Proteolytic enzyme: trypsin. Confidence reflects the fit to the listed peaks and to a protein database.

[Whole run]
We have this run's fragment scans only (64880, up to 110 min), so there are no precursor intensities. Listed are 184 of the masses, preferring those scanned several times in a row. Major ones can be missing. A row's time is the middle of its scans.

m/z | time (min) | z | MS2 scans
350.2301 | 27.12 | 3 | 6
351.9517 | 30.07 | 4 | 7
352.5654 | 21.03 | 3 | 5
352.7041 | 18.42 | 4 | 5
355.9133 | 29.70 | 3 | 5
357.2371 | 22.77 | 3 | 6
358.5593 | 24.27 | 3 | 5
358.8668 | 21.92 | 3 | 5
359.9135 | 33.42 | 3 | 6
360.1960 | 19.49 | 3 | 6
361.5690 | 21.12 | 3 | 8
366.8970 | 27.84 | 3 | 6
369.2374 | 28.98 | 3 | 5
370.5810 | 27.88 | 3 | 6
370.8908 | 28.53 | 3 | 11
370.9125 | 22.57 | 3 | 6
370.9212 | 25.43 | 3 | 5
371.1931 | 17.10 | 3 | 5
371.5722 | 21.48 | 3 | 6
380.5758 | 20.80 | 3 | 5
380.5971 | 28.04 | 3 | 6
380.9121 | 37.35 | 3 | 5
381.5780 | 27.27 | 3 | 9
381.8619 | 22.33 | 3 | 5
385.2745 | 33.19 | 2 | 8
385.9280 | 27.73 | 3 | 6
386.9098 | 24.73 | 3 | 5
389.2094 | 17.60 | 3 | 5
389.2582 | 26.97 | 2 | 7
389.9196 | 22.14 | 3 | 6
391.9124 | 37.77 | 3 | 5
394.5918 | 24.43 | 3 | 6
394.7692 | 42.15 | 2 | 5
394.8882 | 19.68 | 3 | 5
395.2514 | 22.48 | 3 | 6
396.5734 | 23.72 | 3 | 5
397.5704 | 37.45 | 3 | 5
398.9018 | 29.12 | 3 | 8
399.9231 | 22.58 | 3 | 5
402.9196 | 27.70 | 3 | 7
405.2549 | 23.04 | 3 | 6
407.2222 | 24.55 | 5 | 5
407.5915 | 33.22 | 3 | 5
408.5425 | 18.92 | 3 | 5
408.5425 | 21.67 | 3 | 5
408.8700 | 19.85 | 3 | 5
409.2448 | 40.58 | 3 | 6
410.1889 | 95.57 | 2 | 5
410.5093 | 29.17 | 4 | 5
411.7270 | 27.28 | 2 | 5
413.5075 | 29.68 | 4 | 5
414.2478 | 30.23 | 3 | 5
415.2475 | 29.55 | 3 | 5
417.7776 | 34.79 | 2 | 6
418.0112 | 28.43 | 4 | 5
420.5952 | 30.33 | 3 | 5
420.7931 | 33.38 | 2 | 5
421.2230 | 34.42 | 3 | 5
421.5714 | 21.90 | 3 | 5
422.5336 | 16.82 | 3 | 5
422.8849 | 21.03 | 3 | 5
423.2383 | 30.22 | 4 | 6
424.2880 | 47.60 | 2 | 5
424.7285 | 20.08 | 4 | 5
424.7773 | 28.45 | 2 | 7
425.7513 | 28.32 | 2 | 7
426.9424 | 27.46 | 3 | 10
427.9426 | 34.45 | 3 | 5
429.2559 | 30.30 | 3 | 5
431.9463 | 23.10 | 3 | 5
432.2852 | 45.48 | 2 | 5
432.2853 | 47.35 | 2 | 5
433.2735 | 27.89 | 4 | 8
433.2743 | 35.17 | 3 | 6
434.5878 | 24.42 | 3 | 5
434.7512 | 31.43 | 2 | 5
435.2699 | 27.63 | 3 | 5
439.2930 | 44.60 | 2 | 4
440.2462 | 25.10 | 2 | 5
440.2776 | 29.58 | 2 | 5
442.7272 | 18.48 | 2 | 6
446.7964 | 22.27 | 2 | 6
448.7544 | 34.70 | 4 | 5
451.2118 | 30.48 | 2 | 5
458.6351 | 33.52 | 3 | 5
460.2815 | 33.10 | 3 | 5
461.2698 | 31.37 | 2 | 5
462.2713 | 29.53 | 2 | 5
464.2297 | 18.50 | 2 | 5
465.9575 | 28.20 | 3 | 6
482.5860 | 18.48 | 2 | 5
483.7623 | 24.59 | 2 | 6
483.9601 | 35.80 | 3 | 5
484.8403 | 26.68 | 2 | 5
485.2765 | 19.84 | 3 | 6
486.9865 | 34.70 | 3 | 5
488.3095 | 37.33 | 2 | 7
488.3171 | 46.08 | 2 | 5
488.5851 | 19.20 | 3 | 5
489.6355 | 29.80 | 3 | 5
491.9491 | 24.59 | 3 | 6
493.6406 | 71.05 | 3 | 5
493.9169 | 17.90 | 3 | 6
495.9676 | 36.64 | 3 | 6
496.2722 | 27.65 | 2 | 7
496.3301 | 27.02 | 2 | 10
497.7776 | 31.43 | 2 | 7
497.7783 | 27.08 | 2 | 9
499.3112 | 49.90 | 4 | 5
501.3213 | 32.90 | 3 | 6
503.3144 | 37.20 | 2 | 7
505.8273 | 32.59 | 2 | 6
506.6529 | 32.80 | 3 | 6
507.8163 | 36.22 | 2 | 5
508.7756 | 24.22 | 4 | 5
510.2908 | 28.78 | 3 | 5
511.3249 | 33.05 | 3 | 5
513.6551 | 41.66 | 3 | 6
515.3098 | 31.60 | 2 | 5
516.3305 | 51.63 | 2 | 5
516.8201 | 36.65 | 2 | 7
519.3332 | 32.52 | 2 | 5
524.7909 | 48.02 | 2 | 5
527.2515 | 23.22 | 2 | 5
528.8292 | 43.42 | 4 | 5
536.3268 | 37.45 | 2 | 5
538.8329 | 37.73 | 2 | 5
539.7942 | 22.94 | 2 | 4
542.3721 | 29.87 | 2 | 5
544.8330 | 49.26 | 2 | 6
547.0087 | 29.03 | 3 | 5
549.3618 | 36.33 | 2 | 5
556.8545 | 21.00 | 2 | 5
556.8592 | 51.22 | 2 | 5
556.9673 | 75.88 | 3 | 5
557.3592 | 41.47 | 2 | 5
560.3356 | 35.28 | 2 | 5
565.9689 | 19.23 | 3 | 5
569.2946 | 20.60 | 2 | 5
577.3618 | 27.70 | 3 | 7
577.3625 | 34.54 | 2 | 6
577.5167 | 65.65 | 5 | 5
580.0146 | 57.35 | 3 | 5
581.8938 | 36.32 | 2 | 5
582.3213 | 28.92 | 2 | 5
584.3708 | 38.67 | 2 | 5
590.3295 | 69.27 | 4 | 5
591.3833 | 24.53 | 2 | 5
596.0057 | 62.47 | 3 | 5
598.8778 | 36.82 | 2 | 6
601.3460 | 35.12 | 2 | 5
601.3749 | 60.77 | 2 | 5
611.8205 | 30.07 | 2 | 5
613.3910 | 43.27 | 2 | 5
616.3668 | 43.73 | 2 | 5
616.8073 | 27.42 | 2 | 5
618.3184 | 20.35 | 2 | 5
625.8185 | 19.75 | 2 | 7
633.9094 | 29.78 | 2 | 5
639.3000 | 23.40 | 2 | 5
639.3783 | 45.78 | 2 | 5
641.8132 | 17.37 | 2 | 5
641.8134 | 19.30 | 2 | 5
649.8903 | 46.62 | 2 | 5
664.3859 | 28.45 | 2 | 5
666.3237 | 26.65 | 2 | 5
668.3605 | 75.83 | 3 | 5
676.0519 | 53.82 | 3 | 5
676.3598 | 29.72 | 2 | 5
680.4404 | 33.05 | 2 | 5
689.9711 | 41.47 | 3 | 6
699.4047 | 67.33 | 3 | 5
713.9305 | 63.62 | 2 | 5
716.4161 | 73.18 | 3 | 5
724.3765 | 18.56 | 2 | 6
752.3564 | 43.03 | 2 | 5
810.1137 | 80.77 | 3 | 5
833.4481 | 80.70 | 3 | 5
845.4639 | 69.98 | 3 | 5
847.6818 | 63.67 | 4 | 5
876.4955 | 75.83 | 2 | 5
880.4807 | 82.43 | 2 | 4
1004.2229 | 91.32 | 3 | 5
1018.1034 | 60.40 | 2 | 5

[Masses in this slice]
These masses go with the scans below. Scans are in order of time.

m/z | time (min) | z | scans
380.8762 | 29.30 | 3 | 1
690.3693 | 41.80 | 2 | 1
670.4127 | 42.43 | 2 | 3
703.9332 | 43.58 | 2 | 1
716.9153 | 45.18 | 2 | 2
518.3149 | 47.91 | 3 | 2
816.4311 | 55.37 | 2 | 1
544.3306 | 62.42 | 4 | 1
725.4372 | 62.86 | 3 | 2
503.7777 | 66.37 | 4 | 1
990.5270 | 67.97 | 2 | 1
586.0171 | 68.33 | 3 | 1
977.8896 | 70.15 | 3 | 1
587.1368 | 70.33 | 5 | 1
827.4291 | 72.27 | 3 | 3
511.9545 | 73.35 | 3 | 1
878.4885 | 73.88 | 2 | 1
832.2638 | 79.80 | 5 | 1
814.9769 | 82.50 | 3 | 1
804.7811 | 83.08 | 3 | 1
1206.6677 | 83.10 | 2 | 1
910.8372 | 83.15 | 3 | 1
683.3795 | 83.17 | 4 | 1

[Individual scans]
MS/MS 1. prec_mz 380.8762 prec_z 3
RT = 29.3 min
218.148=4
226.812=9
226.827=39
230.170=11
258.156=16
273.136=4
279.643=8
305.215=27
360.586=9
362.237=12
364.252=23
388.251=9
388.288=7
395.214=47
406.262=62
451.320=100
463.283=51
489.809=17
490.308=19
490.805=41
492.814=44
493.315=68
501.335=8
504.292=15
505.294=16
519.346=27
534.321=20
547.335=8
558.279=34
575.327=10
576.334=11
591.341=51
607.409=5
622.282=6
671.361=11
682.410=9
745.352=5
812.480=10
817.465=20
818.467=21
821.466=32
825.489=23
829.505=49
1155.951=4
ID: no reliable match

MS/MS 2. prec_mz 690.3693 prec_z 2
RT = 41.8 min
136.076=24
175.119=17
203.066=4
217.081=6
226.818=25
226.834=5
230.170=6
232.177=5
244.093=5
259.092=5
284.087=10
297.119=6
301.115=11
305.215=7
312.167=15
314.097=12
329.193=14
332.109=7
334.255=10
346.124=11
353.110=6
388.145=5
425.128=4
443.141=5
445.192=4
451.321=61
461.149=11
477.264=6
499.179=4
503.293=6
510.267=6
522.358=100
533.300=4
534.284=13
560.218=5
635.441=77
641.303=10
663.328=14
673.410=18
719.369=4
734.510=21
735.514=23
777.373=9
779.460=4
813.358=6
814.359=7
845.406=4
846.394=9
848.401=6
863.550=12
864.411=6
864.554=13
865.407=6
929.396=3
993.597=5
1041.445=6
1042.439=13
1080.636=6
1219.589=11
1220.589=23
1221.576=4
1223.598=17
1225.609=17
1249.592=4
ID: GQDSEEVIAK(tmtpro) 0.99
Fragment matches: 451.321 = y1 +K(tmtpro) | 522.358 = y2 +A | 635.441 = y3 +I | 734.510 = y4 +V | 863.550 = y5 +E | 301.115 = b3 +GQD | 388.145 = b4 +S | 284.087 = b3-NH3 | 499.179 = b5-H2O | 314.097 = DSE-H2O internal | 332.109 = DSE internal | 346.124 = SEE internal | 445.192 = SEEV internal | 461.149 = DSEE internal | 305.215 = cleaved tag | 864.554 = y5 iso1

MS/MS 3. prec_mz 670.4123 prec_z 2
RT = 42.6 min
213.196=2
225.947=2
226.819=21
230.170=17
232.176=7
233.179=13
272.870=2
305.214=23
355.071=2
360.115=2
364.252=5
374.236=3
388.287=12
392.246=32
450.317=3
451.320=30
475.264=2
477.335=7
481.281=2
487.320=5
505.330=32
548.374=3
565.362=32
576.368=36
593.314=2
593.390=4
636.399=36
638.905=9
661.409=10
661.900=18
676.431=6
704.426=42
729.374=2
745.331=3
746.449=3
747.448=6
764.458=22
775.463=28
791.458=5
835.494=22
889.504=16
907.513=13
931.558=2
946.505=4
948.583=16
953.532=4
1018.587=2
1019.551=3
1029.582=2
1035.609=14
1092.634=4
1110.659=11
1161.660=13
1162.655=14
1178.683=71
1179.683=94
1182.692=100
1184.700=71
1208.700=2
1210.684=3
ID: (tmtpro)-SLAQANK(tmtpro) 0.99
Fragment matches: 451.320 = y1 +K(tmtpro) | 565.362 = y2 +N | 636.399 = y3 +A | 764.458 = y4 +Q | 835.494 = y5 +A | 948.583 = y6 +L | 392.246 = b1 +(tmtpro)-S | 505.330 = b2 +L | 576.368 = b3 +A | 704.426 = b4 +Q | 775.463 = b5 +A | 889.504 = b6 +N | 746.449 = y4-H2O | 931.558 = y6-NH3 | 487.320 = b2-H2O | 364.252 = a1 | 477.335 = a2 | 548.374 = a3 | 676.431 = a4 | 661.409 = p-H2O++ | 661.900 = p-NH3++ | 305.214 = cleaved tag

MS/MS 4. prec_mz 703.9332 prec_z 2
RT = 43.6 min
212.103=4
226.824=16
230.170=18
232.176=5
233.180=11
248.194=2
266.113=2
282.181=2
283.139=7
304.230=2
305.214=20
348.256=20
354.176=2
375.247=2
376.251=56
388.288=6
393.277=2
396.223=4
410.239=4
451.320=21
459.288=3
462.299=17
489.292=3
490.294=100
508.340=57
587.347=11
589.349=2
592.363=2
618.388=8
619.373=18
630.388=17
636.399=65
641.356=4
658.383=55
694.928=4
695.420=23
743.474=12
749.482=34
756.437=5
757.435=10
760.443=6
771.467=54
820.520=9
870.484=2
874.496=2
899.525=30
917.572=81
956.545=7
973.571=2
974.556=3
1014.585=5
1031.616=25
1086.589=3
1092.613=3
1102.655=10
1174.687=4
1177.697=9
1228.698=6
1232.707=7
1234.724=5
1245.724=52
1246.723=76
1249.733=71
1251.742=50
ID: (tmtpro)-ANPAIQGK(tmtpro) 0.99
Fragment matches: 451.320 = y1 +K(tmtpro) | 508.340 = y2 +G | 636.399 = y3 +Q | 749.482 = y4 +I | 375.247 = y4++ | 820.520 = y5 +A | 917.572 = y6 +P | 459.288 = y6++ | 1031.616 = y7 +N | 376.251 = b1 +(tmtpro)-A | 490.294 = b2 +N | 587.347 = b3 +P | 658.383 = b4 +A | 771.467 = b5 +I | 899.525 = b6 +Q | 956.545 = b7 +G | 618.388 = y3-H2O | 619.373 = y3-NH3 | 1014.585 = y7-NH3 | 641.356 = b4-NH3 | 348.256 = a1 | 462.299 = a2 | 630.388 = a4 | 743.474 = a5 | 694.928 = p-H2O++ | 695.420 = p-NH3++ | 212.103 = NP internal | 282.181 = PAI internal | 283.139 = NPA internal | 396.223 = NPAI internal | 410.239 = PAIQ internal | 305.214 = cleaved tag

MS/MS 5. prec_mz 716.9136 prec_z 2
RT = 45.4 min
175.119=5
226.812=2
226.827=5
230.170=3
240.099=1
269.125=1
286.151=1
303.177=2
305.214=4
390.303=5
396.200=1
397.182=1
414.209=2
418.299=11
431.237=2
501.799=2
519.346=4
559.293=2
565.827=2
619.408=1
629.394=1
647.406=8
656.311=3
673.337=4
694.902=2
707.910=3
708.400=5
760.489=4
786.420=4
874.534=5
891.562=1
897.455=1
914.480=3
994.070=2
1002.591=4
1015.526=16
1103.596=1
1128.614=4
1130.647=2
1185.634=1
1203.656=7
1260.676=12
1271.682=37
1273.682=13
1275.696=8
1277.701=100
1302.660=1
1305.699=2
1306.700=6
ID: (tmtpro)-LTQLNQQQR 0.99
Fragment matches: 175.119 = y1 +R | 303.177 = y2 +Q | 431.237 = y3 +Q | 559.293 = y4 +Q | 673.337 = y5 +N | 786.420 = y6 +L | 914.480 = y7 +Q | 1015.526 = y8 +T | 418.299 = b1 +(tmtpro)-L | 519.346 = b2 +T | 647.406 = b3 +Q | 760.489 = b4 +L | 874.534 = b5 +N | 1002.591 = b6 +Q | 1130.647 = b7 +Q | 286.151 = y2-NH3 | 414.209 = y3-NH3 | 656.311 = y5-NH3 | 897.455 = y7-NH3 | 629.394 = b3-H2O | 390.303 = a1 | 619.408 = a3 | 707.910 = p-H2O++ | 708.400 = p-NH3++ | 305.214 = cleaved tag

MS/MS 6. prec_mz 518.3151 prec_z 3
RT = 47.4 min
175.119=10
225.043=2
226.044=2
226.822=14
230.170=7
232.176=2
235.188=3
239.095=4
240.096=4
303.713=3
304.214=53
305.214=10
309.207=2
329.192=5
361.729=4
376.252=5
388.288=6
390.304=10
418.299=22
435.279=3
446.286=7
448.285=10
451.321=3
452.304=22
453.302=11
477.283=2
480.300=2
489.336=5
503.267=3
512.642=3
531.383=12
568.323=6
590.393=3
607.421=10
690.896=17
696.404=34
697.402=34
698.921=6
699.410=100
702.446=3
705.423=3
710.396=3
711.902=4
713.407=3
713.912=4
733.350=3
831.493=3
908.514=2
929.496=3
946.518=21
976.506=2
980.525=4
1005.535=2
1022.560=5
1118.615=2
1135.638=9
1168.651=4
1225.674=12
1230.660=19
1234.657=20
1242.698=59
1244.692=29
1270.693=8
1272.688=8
ID: (tmtpro)-ILNGEDK(tmtpro)R 0.99
Fragment matches: 175.119 = y1 +R | 607.421 = y2 +K(tmtpro) | 304.214 = y2++ | 361.729 = y3++ +D | 908.514 = y5 +GE | 1022.560 = y6 +N | 1135.638 = y7 +L | 568.323 = y7++ | 418.299 = b1 +(tmtpro)-I | 531.383 = b2 +L | 702.446 = b4 +NG | 831.493 = b5 +E | 946.518 = b6 +D | 590.393 = y2-NH3 | 705.423 = y3-NH3 | 1005.535 = y6-NH3 | 503.267 = y6-NH3++ | 1118.615 = y7-NH3 | 929.496 = b6-NH3 | 390.304 = a1 | 512.642 = p-NH3+++ | 305.214 = cleaved tag

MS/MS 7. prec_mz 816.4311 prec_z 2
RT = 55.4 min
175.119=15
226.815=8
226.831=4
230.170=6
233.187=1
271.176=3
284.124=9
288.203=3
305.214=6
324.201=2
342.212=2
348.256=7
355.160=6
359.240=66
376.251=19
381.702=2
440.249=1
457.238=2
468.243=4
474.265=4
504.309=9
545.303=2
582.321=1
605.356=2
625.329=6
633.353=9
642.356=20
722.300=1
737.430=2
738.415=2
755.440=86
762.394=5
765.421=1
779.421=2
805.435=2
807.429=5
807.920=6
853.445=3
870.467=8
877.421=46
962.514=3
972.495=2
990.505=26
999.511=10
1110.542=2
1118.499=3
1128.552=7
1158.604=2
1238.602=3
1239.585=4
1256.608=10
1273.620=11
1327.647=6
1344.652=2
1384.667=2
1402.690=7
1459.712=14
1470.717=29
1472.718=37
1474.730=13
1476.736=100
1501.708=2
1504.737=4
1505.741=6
ID: (tmtpro)-AQEEDLPADALR 0.99
Fragment matches: 175.119 = y1 +R | 288.203 = y2 +L | 359.240 = y3 +A | 474.265 = y4 +D | 545.303 = y5 +A | 642.356 = y6 +P | 755.440 = y7 +L | 870.467 = y8 +D | 999.511 = y9 +E | 1128.552 = y10 +E | 1256.608 = y11 +Q | 376.251 = b1 +(tmtpro)-A | 504.309 = b2 +Q | 633.353 = b3 +E | 762.394 = b4 +E | 877.421 = b5 +D | 990.505 = b6 +L | 1158.604 = b8 +PA | 1273.620 = b9 +D | 1344.652 = b10 +A | 271.176 = y2-NH3 | 342.212 = y3-NH3 | 457.238 = y4-NH3 | 625.329 = y6-NH3 | 737.430 = y7-H2O | 738.415 = y7-NH3 | 853.445 = y8-NH3 | 1110.542 = y10-H2O | 1238.602 = y11-H2O | 1239.585 = y11-NH3 | 972.495 = b6-H2O | 348.256 = a1 | 605.356 = a3 | 962.514 = a6 | 807.429 = p-H2O++ | 807.920 = p-NH3++ | 284.124 = PAD internal | 355.160 = PADA internal | 468.243 = PADAL internal | 305.214 = cleaved tag

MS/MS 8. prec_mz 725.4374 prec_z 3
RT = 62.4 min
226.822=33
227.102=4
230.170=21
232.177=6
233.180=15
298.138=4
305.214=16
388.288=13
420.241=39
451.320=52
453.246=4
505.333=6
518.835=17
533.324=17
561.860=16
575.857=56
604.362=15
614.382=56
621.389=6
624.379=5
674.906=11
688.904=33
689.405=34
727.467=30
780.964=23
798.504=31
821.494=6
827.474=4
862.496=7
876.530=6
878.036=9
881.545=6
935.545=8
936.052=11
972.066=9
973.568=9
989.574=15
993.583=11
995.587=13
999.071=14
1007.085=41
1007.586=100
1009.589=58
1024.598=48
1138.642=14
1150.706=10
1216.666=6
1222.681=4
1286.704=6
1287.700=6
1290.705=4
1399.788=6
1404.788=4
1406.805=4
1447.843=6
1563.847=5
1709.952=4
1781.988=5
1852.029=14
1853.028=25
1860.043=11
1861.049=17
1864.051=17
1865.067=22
ID: (tmtpro)-DLAK(tmtpro)NPEALYK(tmtpro) 0.99
Fragment matches: 451.320 = y1 +K(tmtpro) | 614.382 = y2 +Y | 727.467 = y3 +L | 798.504 = y4 +A | 1024.598 = y6 +PE | 1138.642 = y7 +N | 821.494 = y9++ +AK(tmtpro) | 878.036 = y10++ +L | 420.241 = b1 +(tmtpro)-D | 533.324 = b2 +L | 604.362 = b3 +A | 518.835 = b4++ +K(tmtpro) | 1150.706 = b5 +N | 575.857 = b5++ | 624.379 = b6++ +P | 688.904 = b7++ +E | 1447.843 = b8 +A | 780.964 = b9++ +L | 862.496 = b10++ +Y | 505.333 = a2 | 227.102 = PE internal | 298.138 = PEA internal | 305.214 = cleaved tag | 689.405 = b7++ iso1

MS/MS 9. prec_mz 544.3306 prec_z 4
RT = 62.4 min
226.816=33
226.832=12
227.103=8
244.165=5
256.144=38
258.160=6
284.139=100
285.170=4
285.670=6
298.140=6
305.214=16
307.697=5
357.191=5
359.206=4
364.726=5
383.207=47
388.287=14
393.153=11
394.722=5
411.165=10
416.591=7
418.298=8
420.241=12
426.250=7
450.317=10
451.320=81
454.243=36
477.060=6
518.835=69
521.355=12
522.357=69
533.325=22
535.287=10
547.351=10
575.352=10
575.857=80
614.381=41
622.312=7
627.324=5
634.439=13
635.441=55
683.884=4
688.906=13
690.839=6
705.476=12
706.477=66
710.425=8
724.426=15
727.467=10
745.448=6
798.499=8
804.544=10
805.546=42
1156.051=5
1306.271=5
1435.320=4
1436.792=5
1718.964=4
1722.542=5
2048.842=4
Same neutral mass as scan 8, in a different charge state and at about the same time. The peaks in common include scan 8's b2, b4++, b5++, b7++, y1, y2, y3 and y4.
ID: (tmtpro)-DLAK(tmtpro)NPEALYK(tmtpro) 0.99
Fragment matches: 451.320 = y1 +K(tmtpro) | 614.381 = y2 +Y | 307.697 = y2++ | 727.467 = y3 +L | 798.499 = y4 +A | 420.241 = b1 +(tmtpro)-D | 533.325 = b2 +L | 518.835 = b4++ +AK(tmtpro) | 575.857 = b5++ +N | 688.906 = b7++ +PE | 724.426 = b8++ +A | 298.140 = PEA internal | 305.214 = cleaved tag

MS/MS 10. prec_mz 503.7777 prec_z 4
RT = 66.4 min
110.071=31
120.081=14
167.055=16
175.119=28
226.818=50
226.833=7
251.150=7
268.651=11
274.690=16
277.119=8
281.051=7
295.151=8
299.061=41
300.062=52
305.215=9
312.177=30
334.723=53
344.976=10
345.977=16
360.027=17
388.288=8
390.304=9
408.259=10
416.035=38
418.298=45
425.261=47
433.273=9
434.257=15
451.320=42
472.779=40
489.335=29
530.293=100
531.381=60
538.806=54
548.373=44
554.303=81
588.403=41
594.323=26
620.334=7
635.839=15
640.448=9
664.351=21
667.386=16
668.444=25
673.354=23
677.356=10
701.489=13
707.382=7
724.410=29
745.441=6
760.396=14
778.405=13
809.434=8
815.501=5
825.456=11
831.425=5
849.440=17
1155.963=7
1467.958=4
ID: (tmtpro)-ILHFEDQTGLEIHR 0.99
Fragment matches: 175.119 = y1 +R | 312.177 = y2 +H | 425.261 = y3 +I | 554.303 = y4 +E | 667.386 = y5 +L | 724.410 = y6 +G | 825.456 = y7 +T | 418.298 = b1 +(tmtpro)-I | 531.381 = b2 +L | 668.444 = b3 +H | 334.723 = b3++ | 815.501 = b4 +F | 408.259 = b4++ | 472.779 = b5++ +E | 530.293 = b6++ +D | 594.323 = b7++ +Q | 673.354 = b9++ +TG | 295.151 = y2-NH3 | 268.651 = y4-H2O++ | 707.382 = y6-NH3 | 635.839 = b8-H2O++ | 664.351 = b9-H2O++ | 390.304 = a1 | 640.448 = a3 | 251.150 = LH internal | 277.119 = FE internal | 110.071 = imm. H | 120.081 = imm. F | 305.215 = cleaved tag

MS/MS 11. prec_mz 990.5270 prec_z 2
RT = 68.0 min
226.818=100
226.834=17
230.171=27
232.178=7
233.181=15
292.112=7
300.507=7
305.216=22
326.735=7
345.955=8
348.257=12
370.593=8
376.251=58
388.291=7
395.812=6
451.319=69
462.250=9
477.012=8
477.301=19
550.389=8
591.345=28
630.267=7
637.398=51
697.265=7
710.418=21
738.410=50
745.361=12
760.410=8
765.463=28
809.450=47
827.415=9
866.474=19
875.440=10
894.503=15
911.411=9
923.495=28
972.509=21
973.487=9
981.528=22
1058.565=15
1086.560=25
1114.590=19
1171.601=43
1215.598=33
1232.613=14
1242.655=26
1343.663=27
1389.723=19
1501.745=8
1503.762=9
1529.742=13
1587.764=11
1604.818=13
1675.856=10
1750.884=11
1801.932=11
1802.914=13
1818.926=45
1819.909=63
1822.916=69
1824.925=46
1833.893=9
ID: (tmtpro)-ATNFAGGYEQWK(tmtpro) 0.99
Fragment matches: 451.319 = y1 +K(tmtpro) | 637.398 = y2 +W | 765.463 = y3 +Q | 894.503 = y4 +E | 1114.590 = y6 +GY | 1171.601 = y7 +G | 1242.655 = y8 +A | 1389.723 = y9 +F | 1503.762 = y10 +N | 1604.818 = y11 +T | 376.251 = b1 +(tmtpro)-A | 477.301 = b2 +T | 591.345 = b3 +N | 738.410 = b4 +F | 809.450 = b5 +A | 866.474 = b6 +G | 923.495 = b7 +G | 1086.560 = b8 +Y | 1215.598 = b9 +E | 1343.663 = b10 +Q | 1529.742 = b11 +W | 1587.764 = y11-NH3 | 348.257 = a1 | 710.418 = a4 | 1058.565 = a8 | 1501.745 = a11 | 981.528 = p-H2O++ | 305.216 = cleaved tag

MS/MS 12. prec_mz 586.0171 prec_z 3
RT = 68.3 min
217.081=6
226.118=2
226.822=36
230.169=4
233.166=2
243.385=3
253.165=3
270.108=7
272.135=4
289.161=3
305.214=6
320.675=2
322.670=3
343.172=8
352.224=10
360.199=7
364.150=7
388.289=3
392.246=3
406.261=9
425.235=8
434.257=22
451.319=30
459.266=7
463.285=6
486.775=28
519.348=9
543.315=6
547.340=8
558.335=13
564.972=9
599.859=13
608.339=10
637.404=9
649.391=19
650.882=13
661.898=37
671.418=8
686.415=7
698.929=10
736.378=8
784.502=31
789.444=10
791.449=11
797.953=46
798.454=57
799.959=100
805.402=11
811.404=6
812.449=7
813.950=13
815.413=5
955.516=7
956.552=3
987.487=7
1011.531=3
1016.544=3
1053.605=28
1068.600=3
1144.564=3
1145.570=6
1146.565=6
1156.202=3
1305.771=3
ID: (tmtpro)-EIRPGDLIVVAGGR 0.99
Fragment matches: 289.161 = y3 +GGR | 360.199 = y4 +A | 459.266 = y5 +V | 558.335 = y6 +V | 671.418 = y7 +I | 784.502 = y8 +L | 956.552 = y10 +GD | 1053.605 = y11 +P | 661.898 = y13++ +IR | 434.257 = b1 +(tmtpro)-E | 547.340 = b2 +I | 352.224 = b3++ +R | 486.775 = b6++ +PGD | 543.315 = b7++ +L | 599.859 = b8++ +I | 649.391 = b9++ +V | 698.929 = b10++ +V | 272.135 = y3-NH3 | 343.172 = y4-NH3 | 1305.771 = y13-NH3 | 686.415 = b3-NH3 | 955.516 = b6-NH3 | 1068.600 = b7-NH3 | 406.261 = a1 | 519.348 = a2 | 270.108 = PGD internal | 305.214 = cleaved tag

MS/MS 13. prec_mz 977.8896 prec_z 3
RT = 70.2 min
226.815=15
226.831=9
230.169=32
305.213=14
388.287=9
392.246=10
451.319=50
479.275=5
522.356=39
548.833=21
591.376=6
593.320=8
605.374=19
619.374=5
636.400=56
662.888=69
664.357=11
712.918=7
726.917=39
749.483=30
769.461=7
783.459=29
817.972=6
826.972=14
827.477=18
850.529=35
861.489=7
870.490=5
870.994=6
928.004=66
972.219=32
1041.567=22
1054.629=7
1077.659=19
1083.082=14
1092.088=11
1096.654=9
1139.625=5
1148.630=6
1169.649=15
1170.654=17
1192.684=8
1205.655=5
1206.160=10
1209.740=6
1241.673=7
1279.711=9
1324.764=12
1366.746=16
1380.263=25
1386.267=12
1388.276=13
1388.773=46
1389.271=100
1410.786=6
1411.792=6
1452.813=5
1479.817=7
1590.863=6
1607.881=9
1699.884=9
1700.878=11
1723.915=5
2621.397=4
ID: (tmtpro)-SSNAK(tmtpro)IDQLSSDVQTLNAK(tmtpro) 0.99
Fragment matches: 451.319 = y1 +K(tmtpro) | 522.356 = y2 +A | 636.400 = y3 +N | 749.483 = y4 +L | 850.529 = y5 +T | 1077.659 = y7 +VQ | 1192.684 = y8 +D | 1279.711 = y9 +S | 1366.746 = y10 +S | 1479.817 = y11 +L | 1607.881 = y12 +Q | 392.246 = b1 +(tmtpro)-S | 479.275 = b2 +S | 593.320 = b3 +N | 664.357 = b4 +A | 1096.654 = b5 +K(tmtpro) | 548.833 = b5++ | 1209.740 = b6 +I | 605.374 = b6++ | 1324.764 = b7 +D | 662.888 = b7++ | 726.917 = b8++ +Q | 783.459 = b9++ +L | 826.972 = b10++ +S | 870.490 = b11++ +S | 928.004 = b12++ +D | 1041.567 = b14++ +VQ | 1092.088 = b15++ +T | 1148.630 = b16++ +L | 1205.655 = b17++ +N | 619.374 = y3-NH3 | 1590.863 = y12-NH3 | 817.972 = b10-H2O++ | 861.489 = b11-H2O++ | 1083.082 = b15-H2O++ | 1139.625 = b16-H2O++ | 972.219 = p-NH3+++ | 305.213 = cleaved tag | 827.477 = b10++ iso1 | 870.994 = b11++ iso1 | 1206.160 = b17++ iso1

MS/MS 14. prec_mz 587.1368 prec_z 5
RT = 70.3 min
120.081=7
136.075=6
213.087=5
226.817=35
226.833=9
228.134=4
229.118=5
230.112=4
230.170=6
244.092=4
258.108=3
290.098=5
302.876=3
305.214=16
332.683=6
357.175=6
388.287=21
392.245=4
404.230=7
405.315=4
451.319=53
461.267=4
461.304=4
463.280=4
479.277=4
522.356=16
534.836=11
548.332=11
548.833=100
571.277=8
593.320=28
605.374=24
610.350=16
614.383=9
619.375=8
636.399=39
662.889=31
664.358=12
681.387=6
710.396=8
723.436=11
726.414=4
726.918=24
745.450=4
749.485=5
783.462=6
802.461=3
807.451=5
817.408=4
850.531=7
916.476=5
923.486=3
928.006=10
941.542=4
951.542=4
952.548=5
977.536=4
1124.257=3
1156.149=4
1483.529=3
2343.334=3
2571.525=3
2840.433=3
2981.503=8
Same neutral mass as scan 13, in a different charge state and at about the same time. The peaks in common include scan 13's b8++, b9++, b12++, y1, y2, y3, y4 and y5.
ID: (tmtpro)-SSNAK(tmtpro)IDQLSSDVQTLNAK(tmtpro) 0.99
Fragment matches: 451.319 = y1 +K(tmtpro) | 522.356 = y2 +A | 636.399 = y3 +N | 749.485 = y4 +L | 850.531 = y5 +T | 392.245 = b1 +(tmtpro)-S | 479.277 = b2 +S | 593.320 = b3 +N | 664.358 = b4 +A | 548.833 = b5++ +K(tmtpro) | 605.374 = b6++ +I | 662.889 = b7++ +D | 726.918 = b8++ +Q | 783.462 = b9++ +L | 928.006 = b12++ +SSD | 977.536 = b13++ +V | 619.375 = y3-NH3 | 461.267 = b2-H2O | 228.134 = VQ internal | 229.118 = ID internal | 230.112 = QT internal | 244.092 = DQ internal | 290.098 = SSD internal | 357.175 = IDQ internal | 305.214 = cleaved tag

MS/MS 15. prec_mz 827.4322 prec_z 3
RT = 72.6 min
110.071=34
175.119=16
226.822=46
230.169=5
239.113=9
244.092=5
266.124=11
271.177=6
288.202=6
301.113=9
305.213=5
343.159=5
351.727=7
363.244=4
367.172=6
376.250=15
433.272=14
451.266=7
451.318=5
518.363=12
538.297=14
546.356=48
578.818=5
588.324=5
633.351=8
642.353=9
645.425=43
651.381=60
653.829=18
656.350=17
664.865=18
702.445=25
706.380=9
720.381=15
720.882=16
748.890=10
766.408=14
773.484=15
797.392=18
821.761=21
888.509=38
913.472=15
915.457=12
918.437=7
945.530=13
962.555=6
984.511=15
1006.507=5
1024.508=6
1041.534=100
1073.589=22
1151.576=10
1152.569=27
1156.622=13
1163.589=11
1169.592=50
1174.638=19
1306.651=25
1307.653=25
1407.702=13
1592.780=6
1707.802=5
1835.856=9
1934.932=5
ID: (tmtpro)-AGIVGADGQTHQGAFDLSYLR 0.99
Fragment matches: 175.119 = y1 +R | 288.202 = y2 +L | 451.266 = y3 +Y | 538.297 = y4 +S | 651.381 = y5 +L | 766.408 = y6 +D | 913.472 = y7 +F | 984.511 = y8 +A | 1041.534 = y9 +G | 1169.592 = y10 +Q | 1306.651 = y11 +H | 653.829 = y11++ | 1407.702 = y12 +T | 1592.780 = y14 +GQ | 1707.802 = y15 +D | 1835.856 = y17 +GA | 918.437 = y17++ | 1934.932 = y18 +V | 1024.508 = y19++ +I | 376.250 = b1 +(tmtpro)-A | 433.272 = b2 +G | 546.356 = b3 +I | 645.425 = b4 +V | 702.445 = b5 +G | 773.484 = b6 +A | 888.509 = b7 +D | 945.530 = b8 +G | 1073.589 = b9 +Q | 1174.638 = b10 +T | 656.350 = b11++ +H | 720.381 = b12++ +Q | 748.890 = b13++ +G | 915.457 = b16++ +AFD | 271.177 = y2-NH3 | 1151.576 = y10-H2O | 1152.569 = y10-NH3 | 1156.622 = b10-H2O | 1006.507 = b18-H2O++ | 518.363 = a3 | 821.761 = p-NH3+++ | 239.113 = TH internal | 244.092 = GAD internal | 266.124 = HQ internal | 301.113 = DGQ internal | 343.159 = VGAD internal | 367.172 = QTH internal | 110.071 = imm. H | 305.213 = cleaved tag | 720.882 = b12++ iso1 | 1307.653 = y11 iso1

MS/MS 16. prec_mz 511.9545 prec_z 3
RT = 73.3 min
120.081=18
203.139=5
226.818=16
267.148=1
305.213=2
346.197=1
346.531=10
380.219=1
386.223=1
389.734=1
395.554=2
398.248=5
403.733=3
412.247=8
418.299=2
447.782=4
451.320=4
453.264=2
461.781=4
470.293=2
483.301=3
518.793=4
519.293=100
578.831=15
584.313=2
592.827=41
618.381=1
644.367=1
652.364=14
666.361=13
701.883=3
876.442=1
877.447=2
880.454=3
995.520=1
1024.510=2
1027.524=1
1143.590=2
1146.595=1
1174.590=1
ID: (tmtpro)-RPQHVDFFAL 0.99
Fragment matches: 203.139 = y2 +AL | 412.247 = b4++ | 461.781 = b5++ +V | 519.293 = b6++ +D | 592.827 = b7++ +F | 666.361 = b8++ +F | 701.883 = b9++ +A | 403.733 = b4-NH3++ | 453.264 = b5-NH3++ | 584.313 = b7-NH3++ | 120.081 = imm. F | 305.213 = cleaved tag

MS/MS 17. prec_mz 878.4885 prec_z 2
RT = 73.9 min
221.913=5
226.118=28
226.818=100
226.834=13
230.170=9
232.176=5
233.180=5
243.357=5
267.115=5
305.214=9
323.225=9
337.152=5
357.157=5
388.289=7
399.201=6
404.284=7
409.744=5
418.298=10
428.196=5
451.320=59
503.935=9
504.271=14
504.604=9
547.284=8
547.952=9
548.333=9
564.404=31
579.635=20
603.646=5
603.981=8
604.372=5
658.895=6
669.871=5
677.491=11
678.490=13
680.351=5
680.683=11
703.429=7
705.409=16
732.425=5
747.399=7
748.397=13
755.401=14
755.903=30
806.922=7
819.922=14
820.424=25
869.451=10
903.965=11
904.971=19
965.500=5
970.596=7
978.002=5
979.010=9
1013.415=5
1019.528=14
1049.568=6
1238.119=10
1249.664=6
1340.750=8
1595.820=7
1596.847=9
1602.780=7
ID: not identified

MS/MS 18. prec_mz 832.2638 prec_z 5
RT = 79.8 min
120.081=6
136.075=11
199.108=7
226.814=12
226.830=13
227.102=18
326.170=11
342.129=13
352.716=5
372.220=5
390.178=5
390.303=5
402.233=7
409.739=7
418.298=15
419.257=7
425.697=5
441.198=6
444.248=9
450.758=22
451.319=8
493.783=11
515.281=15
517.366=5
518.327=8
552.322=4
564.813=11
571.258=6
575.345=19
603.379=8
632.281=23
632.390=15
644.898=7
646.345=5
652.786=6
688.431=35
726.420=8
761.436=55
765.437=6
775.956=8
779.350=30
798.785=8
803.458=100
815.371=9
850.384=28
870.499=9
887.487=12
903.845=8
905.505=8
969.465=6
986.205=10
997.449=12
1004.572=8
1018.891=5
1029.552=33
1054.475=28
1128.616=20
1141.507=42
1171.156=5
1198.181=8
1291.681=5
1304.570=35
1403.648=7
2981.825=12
ID: (tmtpro)-GQLTGGSVVVDMTTITNEDVK(tmtpro)DAGYNK(tmtpro)K(tmtpro) 0.90
Fragment matches: 451.319 = y1 +K(tmtpro) | 644.898 = y6++ | 798.785 = y13+++ | 903.845 = y16+++ +TTI | 1018.891 = y19+++ +VDM | 603.379 = b3 +(tmtpro)-GQL | 905.505 = b7 | 1004.572 = b8 +V | 887.487 = b7-H2O | 136.075 = imm. Y

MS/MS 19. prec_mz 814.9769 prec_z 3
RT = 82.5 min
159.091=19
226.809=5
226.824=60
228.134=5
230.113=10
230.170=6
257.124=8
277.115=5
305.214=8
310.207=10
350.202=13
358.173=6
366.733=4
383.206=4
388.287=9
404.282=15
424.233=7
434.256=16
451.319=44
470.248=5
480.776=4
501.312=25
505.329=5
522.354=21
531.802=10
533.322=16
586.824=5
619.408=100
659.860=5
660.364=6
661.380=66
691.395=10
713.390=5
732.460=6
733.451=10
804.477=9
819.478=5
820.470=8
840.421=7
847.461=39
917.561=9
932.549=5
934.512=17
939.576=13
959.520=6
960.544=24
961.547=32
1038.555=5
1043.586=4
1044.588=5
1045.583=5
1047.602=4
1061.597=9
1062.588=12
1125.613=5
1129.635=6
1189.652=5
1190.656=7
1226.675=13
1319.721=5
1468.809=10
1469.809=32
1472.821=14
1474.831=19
ID: not identified
Seems to contain ions of: (tmtpro)-EVQWLTQQFENNPAK(tmtpro) [z=3] - 451.319 = y1 | 522.354 = y2 | 533.322 = b2 | 619.408 = y3 | 661.380 = b3 | 733.451 = y4 | 847.461 = b4 | 960.544 = b5 | 1061.597 = b6 | 1189.652 = b7

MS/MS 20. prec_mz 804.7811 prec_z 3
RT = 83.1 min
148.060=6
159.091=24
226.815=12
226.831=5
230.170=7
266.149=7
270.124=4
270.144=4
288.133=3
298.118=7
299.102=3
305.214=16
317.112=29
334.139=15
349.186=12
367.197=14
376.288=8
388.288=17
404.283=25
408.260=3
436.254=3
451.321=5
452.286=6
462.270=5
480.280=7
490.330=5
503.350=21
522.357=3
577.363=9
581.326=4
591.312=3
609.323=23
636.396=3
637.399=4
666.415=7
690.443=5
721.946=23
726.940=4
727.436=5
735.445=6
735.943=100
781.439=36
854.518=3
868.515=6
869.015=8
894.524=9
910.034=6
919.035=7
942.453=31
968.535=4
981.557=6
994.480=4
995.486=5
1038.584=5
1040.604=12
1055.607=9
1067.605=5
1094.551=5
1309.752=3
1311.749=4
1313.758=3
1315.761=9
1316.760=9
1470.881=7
ID: (tmtpro)-VVYDISGK(tmtpro)PPATIEWE 0.99
Fragment matches: 148.060 = y1 +E | 334.139 = y2 +W | 942.453 = y8 | 404.283 = b1 +(tmtpro)-V | 503.350 = b2 +V | 666.415 = b3 +Y | 781.439 = b4 +D | 894.524 = b5 +I | 981.557 = b6 +S | 1038.584 = b7 +G | 1470.881 = b8 +K(tmtpro) | 735.943 = b8++ | 868.515 = b11++ +PPA | 919.035 = b12++ +T | 726.940 = b8-H2O++ | 727.436 = b8-NH3++ | 910.034 = b12-H2O++ | 376.288 = a1 | 266.149 = PPA internal | 270.144 = PAT internal | 367.197 = PPAT internal | 480.280 = PPATI internal | 490.330 = GK(tmtpro) internal | 577.363 = SGK(tmtpro) internal | 609.323 = PPATIE internal | 690.443 = ISGK(tmtpro) internal | 159.091 = imm. W | 305.214 = cleaved tag | 869.015 = b11++ iso1

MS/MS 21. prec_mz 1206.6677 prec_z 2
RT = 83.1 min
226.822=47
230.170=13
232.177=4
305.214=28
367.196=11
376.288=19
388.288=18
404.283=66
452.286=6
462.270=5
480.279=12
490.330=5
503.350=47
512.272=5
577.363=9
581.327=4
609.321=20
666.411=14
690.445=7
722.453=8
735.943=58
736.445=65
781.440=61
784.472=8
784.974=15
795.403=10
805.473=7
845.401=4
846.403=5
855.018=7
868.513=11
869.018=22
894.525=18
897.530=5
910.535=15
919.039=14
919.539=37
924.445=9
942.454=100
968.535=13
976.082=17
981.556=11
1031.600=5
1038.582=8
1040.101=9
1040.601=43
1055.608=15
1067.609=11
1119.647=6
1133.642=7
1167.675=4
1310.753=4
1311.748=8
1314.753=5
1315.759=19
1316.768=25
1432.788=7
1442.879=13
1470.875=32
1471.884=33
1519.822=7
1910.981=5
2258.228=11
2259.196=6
The same neutral mass as scan 20, in a different charge state and at about the same time. Shared peaks include that scan's b5, b6, b7, b8, b8++, b11++, b12++ and y8.
ID: (tmtpro)-VVYDISGK(tmtpro)PPATIEWE 0.99
Fragment matches: 845.401 = y7 | 942.454 = y8 +P | 404.283 = b1 +(tmtpro)-V | 503.350 = b2 +V | 666.411 = b3 +Y | 781.440 = b4 +D | 894.525 = b5 +I | 981.556 = b6 +S | 1038.582 = b7 +G | 1470.875 = b8 +K(tmtpro) | 735.943 = b8++ | 784.472 = b9++ +P | 868.513 = b11++ +PA | 919.039 = b12++ +T | 1040.101 = b14++ +IE | 924.445 = y8-H2O | 376.288 = a1 | 1442.879 = a8 | 367.196 = PPAT internal | 480.279 = PPATI internal | 490.330 = GK(tmtpro) internal | 512.272 = PATIE internal | 577.363 = SGK(tmtpro) internal | 609.321 = PPATIE internal | 690.445 = ISGK(tmtpro) internal | 305.214 = cleaved tag | 736.445 = b8++ iso1 | 784.974 = b9++ iso1 | 846.403 = y7 iso1 | 869.018 = b11++ iso1 | 1471.884 = b8 iso1

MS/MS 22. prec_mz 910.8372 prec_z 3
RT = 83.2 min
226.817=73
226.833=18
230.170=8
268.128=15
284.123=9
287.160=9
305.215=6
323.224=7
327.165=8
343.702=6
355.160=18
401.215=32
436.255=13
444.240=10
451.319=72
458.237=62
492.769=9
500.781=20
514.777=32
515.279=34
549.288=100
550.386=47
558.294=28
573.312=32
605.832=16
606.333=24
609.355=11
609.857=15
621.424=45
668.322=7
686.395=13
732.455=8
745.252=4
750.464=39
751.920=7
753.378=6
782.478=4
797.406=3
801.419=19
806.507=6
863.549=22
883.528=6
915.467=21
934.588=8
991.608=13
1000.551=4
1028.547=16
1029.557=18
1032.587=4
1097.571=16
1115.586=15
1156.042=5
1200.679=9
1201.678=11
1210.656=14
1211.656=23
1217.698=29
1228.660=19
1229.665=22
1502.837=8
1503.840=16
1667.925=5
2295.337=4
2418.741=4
ID: (tmtpro)-MHLDNISLPSTPEGALEAVK(tmtpro) 0.99
Fragment matches: 451.319 = y1 +K(tmtpro) | 550.386 = y2 +V | 621.424 = y3 +A | 750.464 = y4 +E | 863.549 = y5 +L | 934.588 = y6 +A | 991.608 = y7 +G | 1217.698 = y9 +PE | 609.355 = y9++ | 1502.837 = y12 +PST | 751.920 = y12++ | 436.255 = b1 +(tmtpro)-M | 573.312 = b2 +H | 287.160 = b2++ | 686.395 = b3 +L | 343.702 = b3++ | 801.419 = b4 +D | 401.215 = b4++ | 915.467 = b5 +N | 458.237 = b5++ | 1028.547 = b6 +I | 514.777 = b6++ | 1115.586 = b7 +S | 558.294 = b7++ | 1228.660 = b8 +L | 732.455 = y4-H2O | 1200.679 = y9-NH3 | 1097.571 = b7-H2O | 549.288 = b7-H2O++ | 1210.656 = b8-H2O | 605.832 = b8-H2O++ | 797.406 = b12-NH3++ | 1000.551 = a6 | 284.123 = PEG internal | 355.160 = PEGA internal | 305.215 = cleaved tag | 515.279 = b6++ iso1 | 609.857 = y9++ iso1 | 1029.557 = b6 iso1 | 1201.678 = y9-NH3 iso1 | 1229.665 = b8 iso1

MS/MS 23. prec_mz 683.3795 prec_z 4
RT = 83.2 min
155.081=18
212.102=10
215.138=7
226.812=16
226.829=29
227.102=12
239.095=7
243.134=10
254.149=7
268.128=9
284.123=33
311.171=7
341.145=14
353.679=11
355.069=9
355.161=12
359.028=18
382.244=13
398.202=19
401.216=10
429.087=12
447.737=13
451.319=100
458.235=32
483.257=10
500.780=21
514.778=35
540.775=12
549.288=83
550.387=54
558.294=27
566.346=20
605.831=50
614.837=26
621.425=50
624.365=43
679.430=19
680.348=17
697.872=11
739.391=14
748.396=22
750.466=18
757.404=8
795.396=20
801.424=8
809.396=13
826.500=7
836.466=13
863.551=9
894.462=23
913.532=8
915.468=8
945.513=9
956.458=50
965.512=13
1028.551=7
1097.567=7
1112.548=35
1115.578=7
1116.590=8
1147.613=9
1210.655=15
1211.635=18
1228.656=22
Same neutral mass as scan 22, at another charge and at about the same time. The peaks in common include scan 22's b7, b7++, b8, y1, y2, y3, y4 and y5.
ID: (tmtpro)-MHLDNISLPSTPEGALEAVK(tmtpro) 0.99
Fragment matches: 451.319 = y1 +K(tmtpro) | 550.387 = y2 +V | 621.425 = y3 +A | 750.466 = y4 +E | 863.551 = y5 +L | 801.424 = b4 | 401.216 = b4++ | 915.468 = b5 +N | 458.235 = b5++ | 1028.551 = b6 +I | 514.778 = b6++ | 1115.578 = b7 +S | 558.294 = b7++ | 1228.656 = b8 +L | 614.837 = b8++ | 757.404 = b11++ +PST | 1097.567 = b7-H2O | 549.288 = b7-H2O++ | 1210.655 = b8-H2O | 1211.635 = b8-NH3 | 605.831 = b8-H2O++ | 697.872 = b10-H2O++ | 748.396 = b11-H2O++ | 215.138 = LE-CO internal | 227.102 = PE internal | 243.134 = LE internal | 284.123 = PEG internal | 355.161 = PEGA internal | 1116.590 = b7 iso1
Further peaks fit a co-eluting peptide: (tmtpro)-GM(ox)ASGAVIESFLDK(tmtpro) [z=3] - 566.346 = y2 | 679.430 = y3 | 795.396 = b6 | 826.500 = y4 | 894.462 = b7 | 913.532 = y5

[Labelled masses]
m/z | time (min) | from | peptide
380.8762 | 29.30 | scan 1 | unassigned
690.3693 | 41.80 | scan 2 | GQDSEEVIAK(tmtpro)
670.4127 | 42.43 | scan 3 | (tmtpro)-SLAQANK(tmtpro)
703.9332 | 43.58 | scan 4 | (tmtpro)-ANPAIQGK(tmtpro)
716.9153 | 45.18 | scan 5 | (tmtpro)-LTQLNQQQR
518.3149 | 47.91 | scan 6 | (tmtpro)-ILNGEDK(tmtpro)R
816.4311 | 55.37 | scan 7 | (tmtpro)-AQEEDLPADALR
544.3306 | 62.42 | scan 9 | (tmtpro)-DLAK(tmtpro)NPEALYK(tmtpro)
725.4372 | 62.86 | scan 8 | (tmtpro)-DLAK(tmtpro)NPEALYK(tmtpro)
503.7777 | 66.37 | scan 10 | (tmtpro)-ILHFEDQTGLEIHR
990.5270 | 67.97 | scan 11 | (tmtpro)-ATNFAGGYEQWK(tmtpro)
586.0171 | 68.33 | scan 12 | (tmtpro)-EIRPGDLIVVAGGR
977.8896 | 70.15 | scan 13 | (tmtpro)-SSNAK(tmtpro)IDQLSSDVQTLNAK(tmtpro)
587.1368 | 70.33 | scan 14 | (tmtpro)-SSNAK(tmtpro)IDQLSSDVQTLNAK(tmtpro)
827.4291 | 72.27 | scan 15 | (tmtpro)-AGIVGADGQTHQGAFDLSYLR
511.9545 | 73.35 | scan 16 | (tmtpro)-RPQHVDFFAL
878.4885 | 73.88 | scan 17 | unassigned
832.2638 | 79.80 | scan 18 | (tmtpro)-GQLTGGSVVVDMTTITNEDVK(tmtpro)DAGYNK(tmtpro)K(tmtpro)
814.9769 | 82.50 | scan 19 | unassigned
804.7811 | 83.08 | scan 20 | (tmtpro)-VVYDISGK(tmtpro)PPATIEWE
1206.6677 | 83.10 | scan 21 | (tmtpro)-VVYDISGK(tmtpro)PPATIEWE
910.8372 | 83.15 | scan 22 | (tmtpro)-MHLDNISLPSTPEGALEAVK(tmtpro)
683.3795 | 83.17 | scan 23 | (tmtpro)-MHLDNISLPSTPEGALEAVK(tmtpro)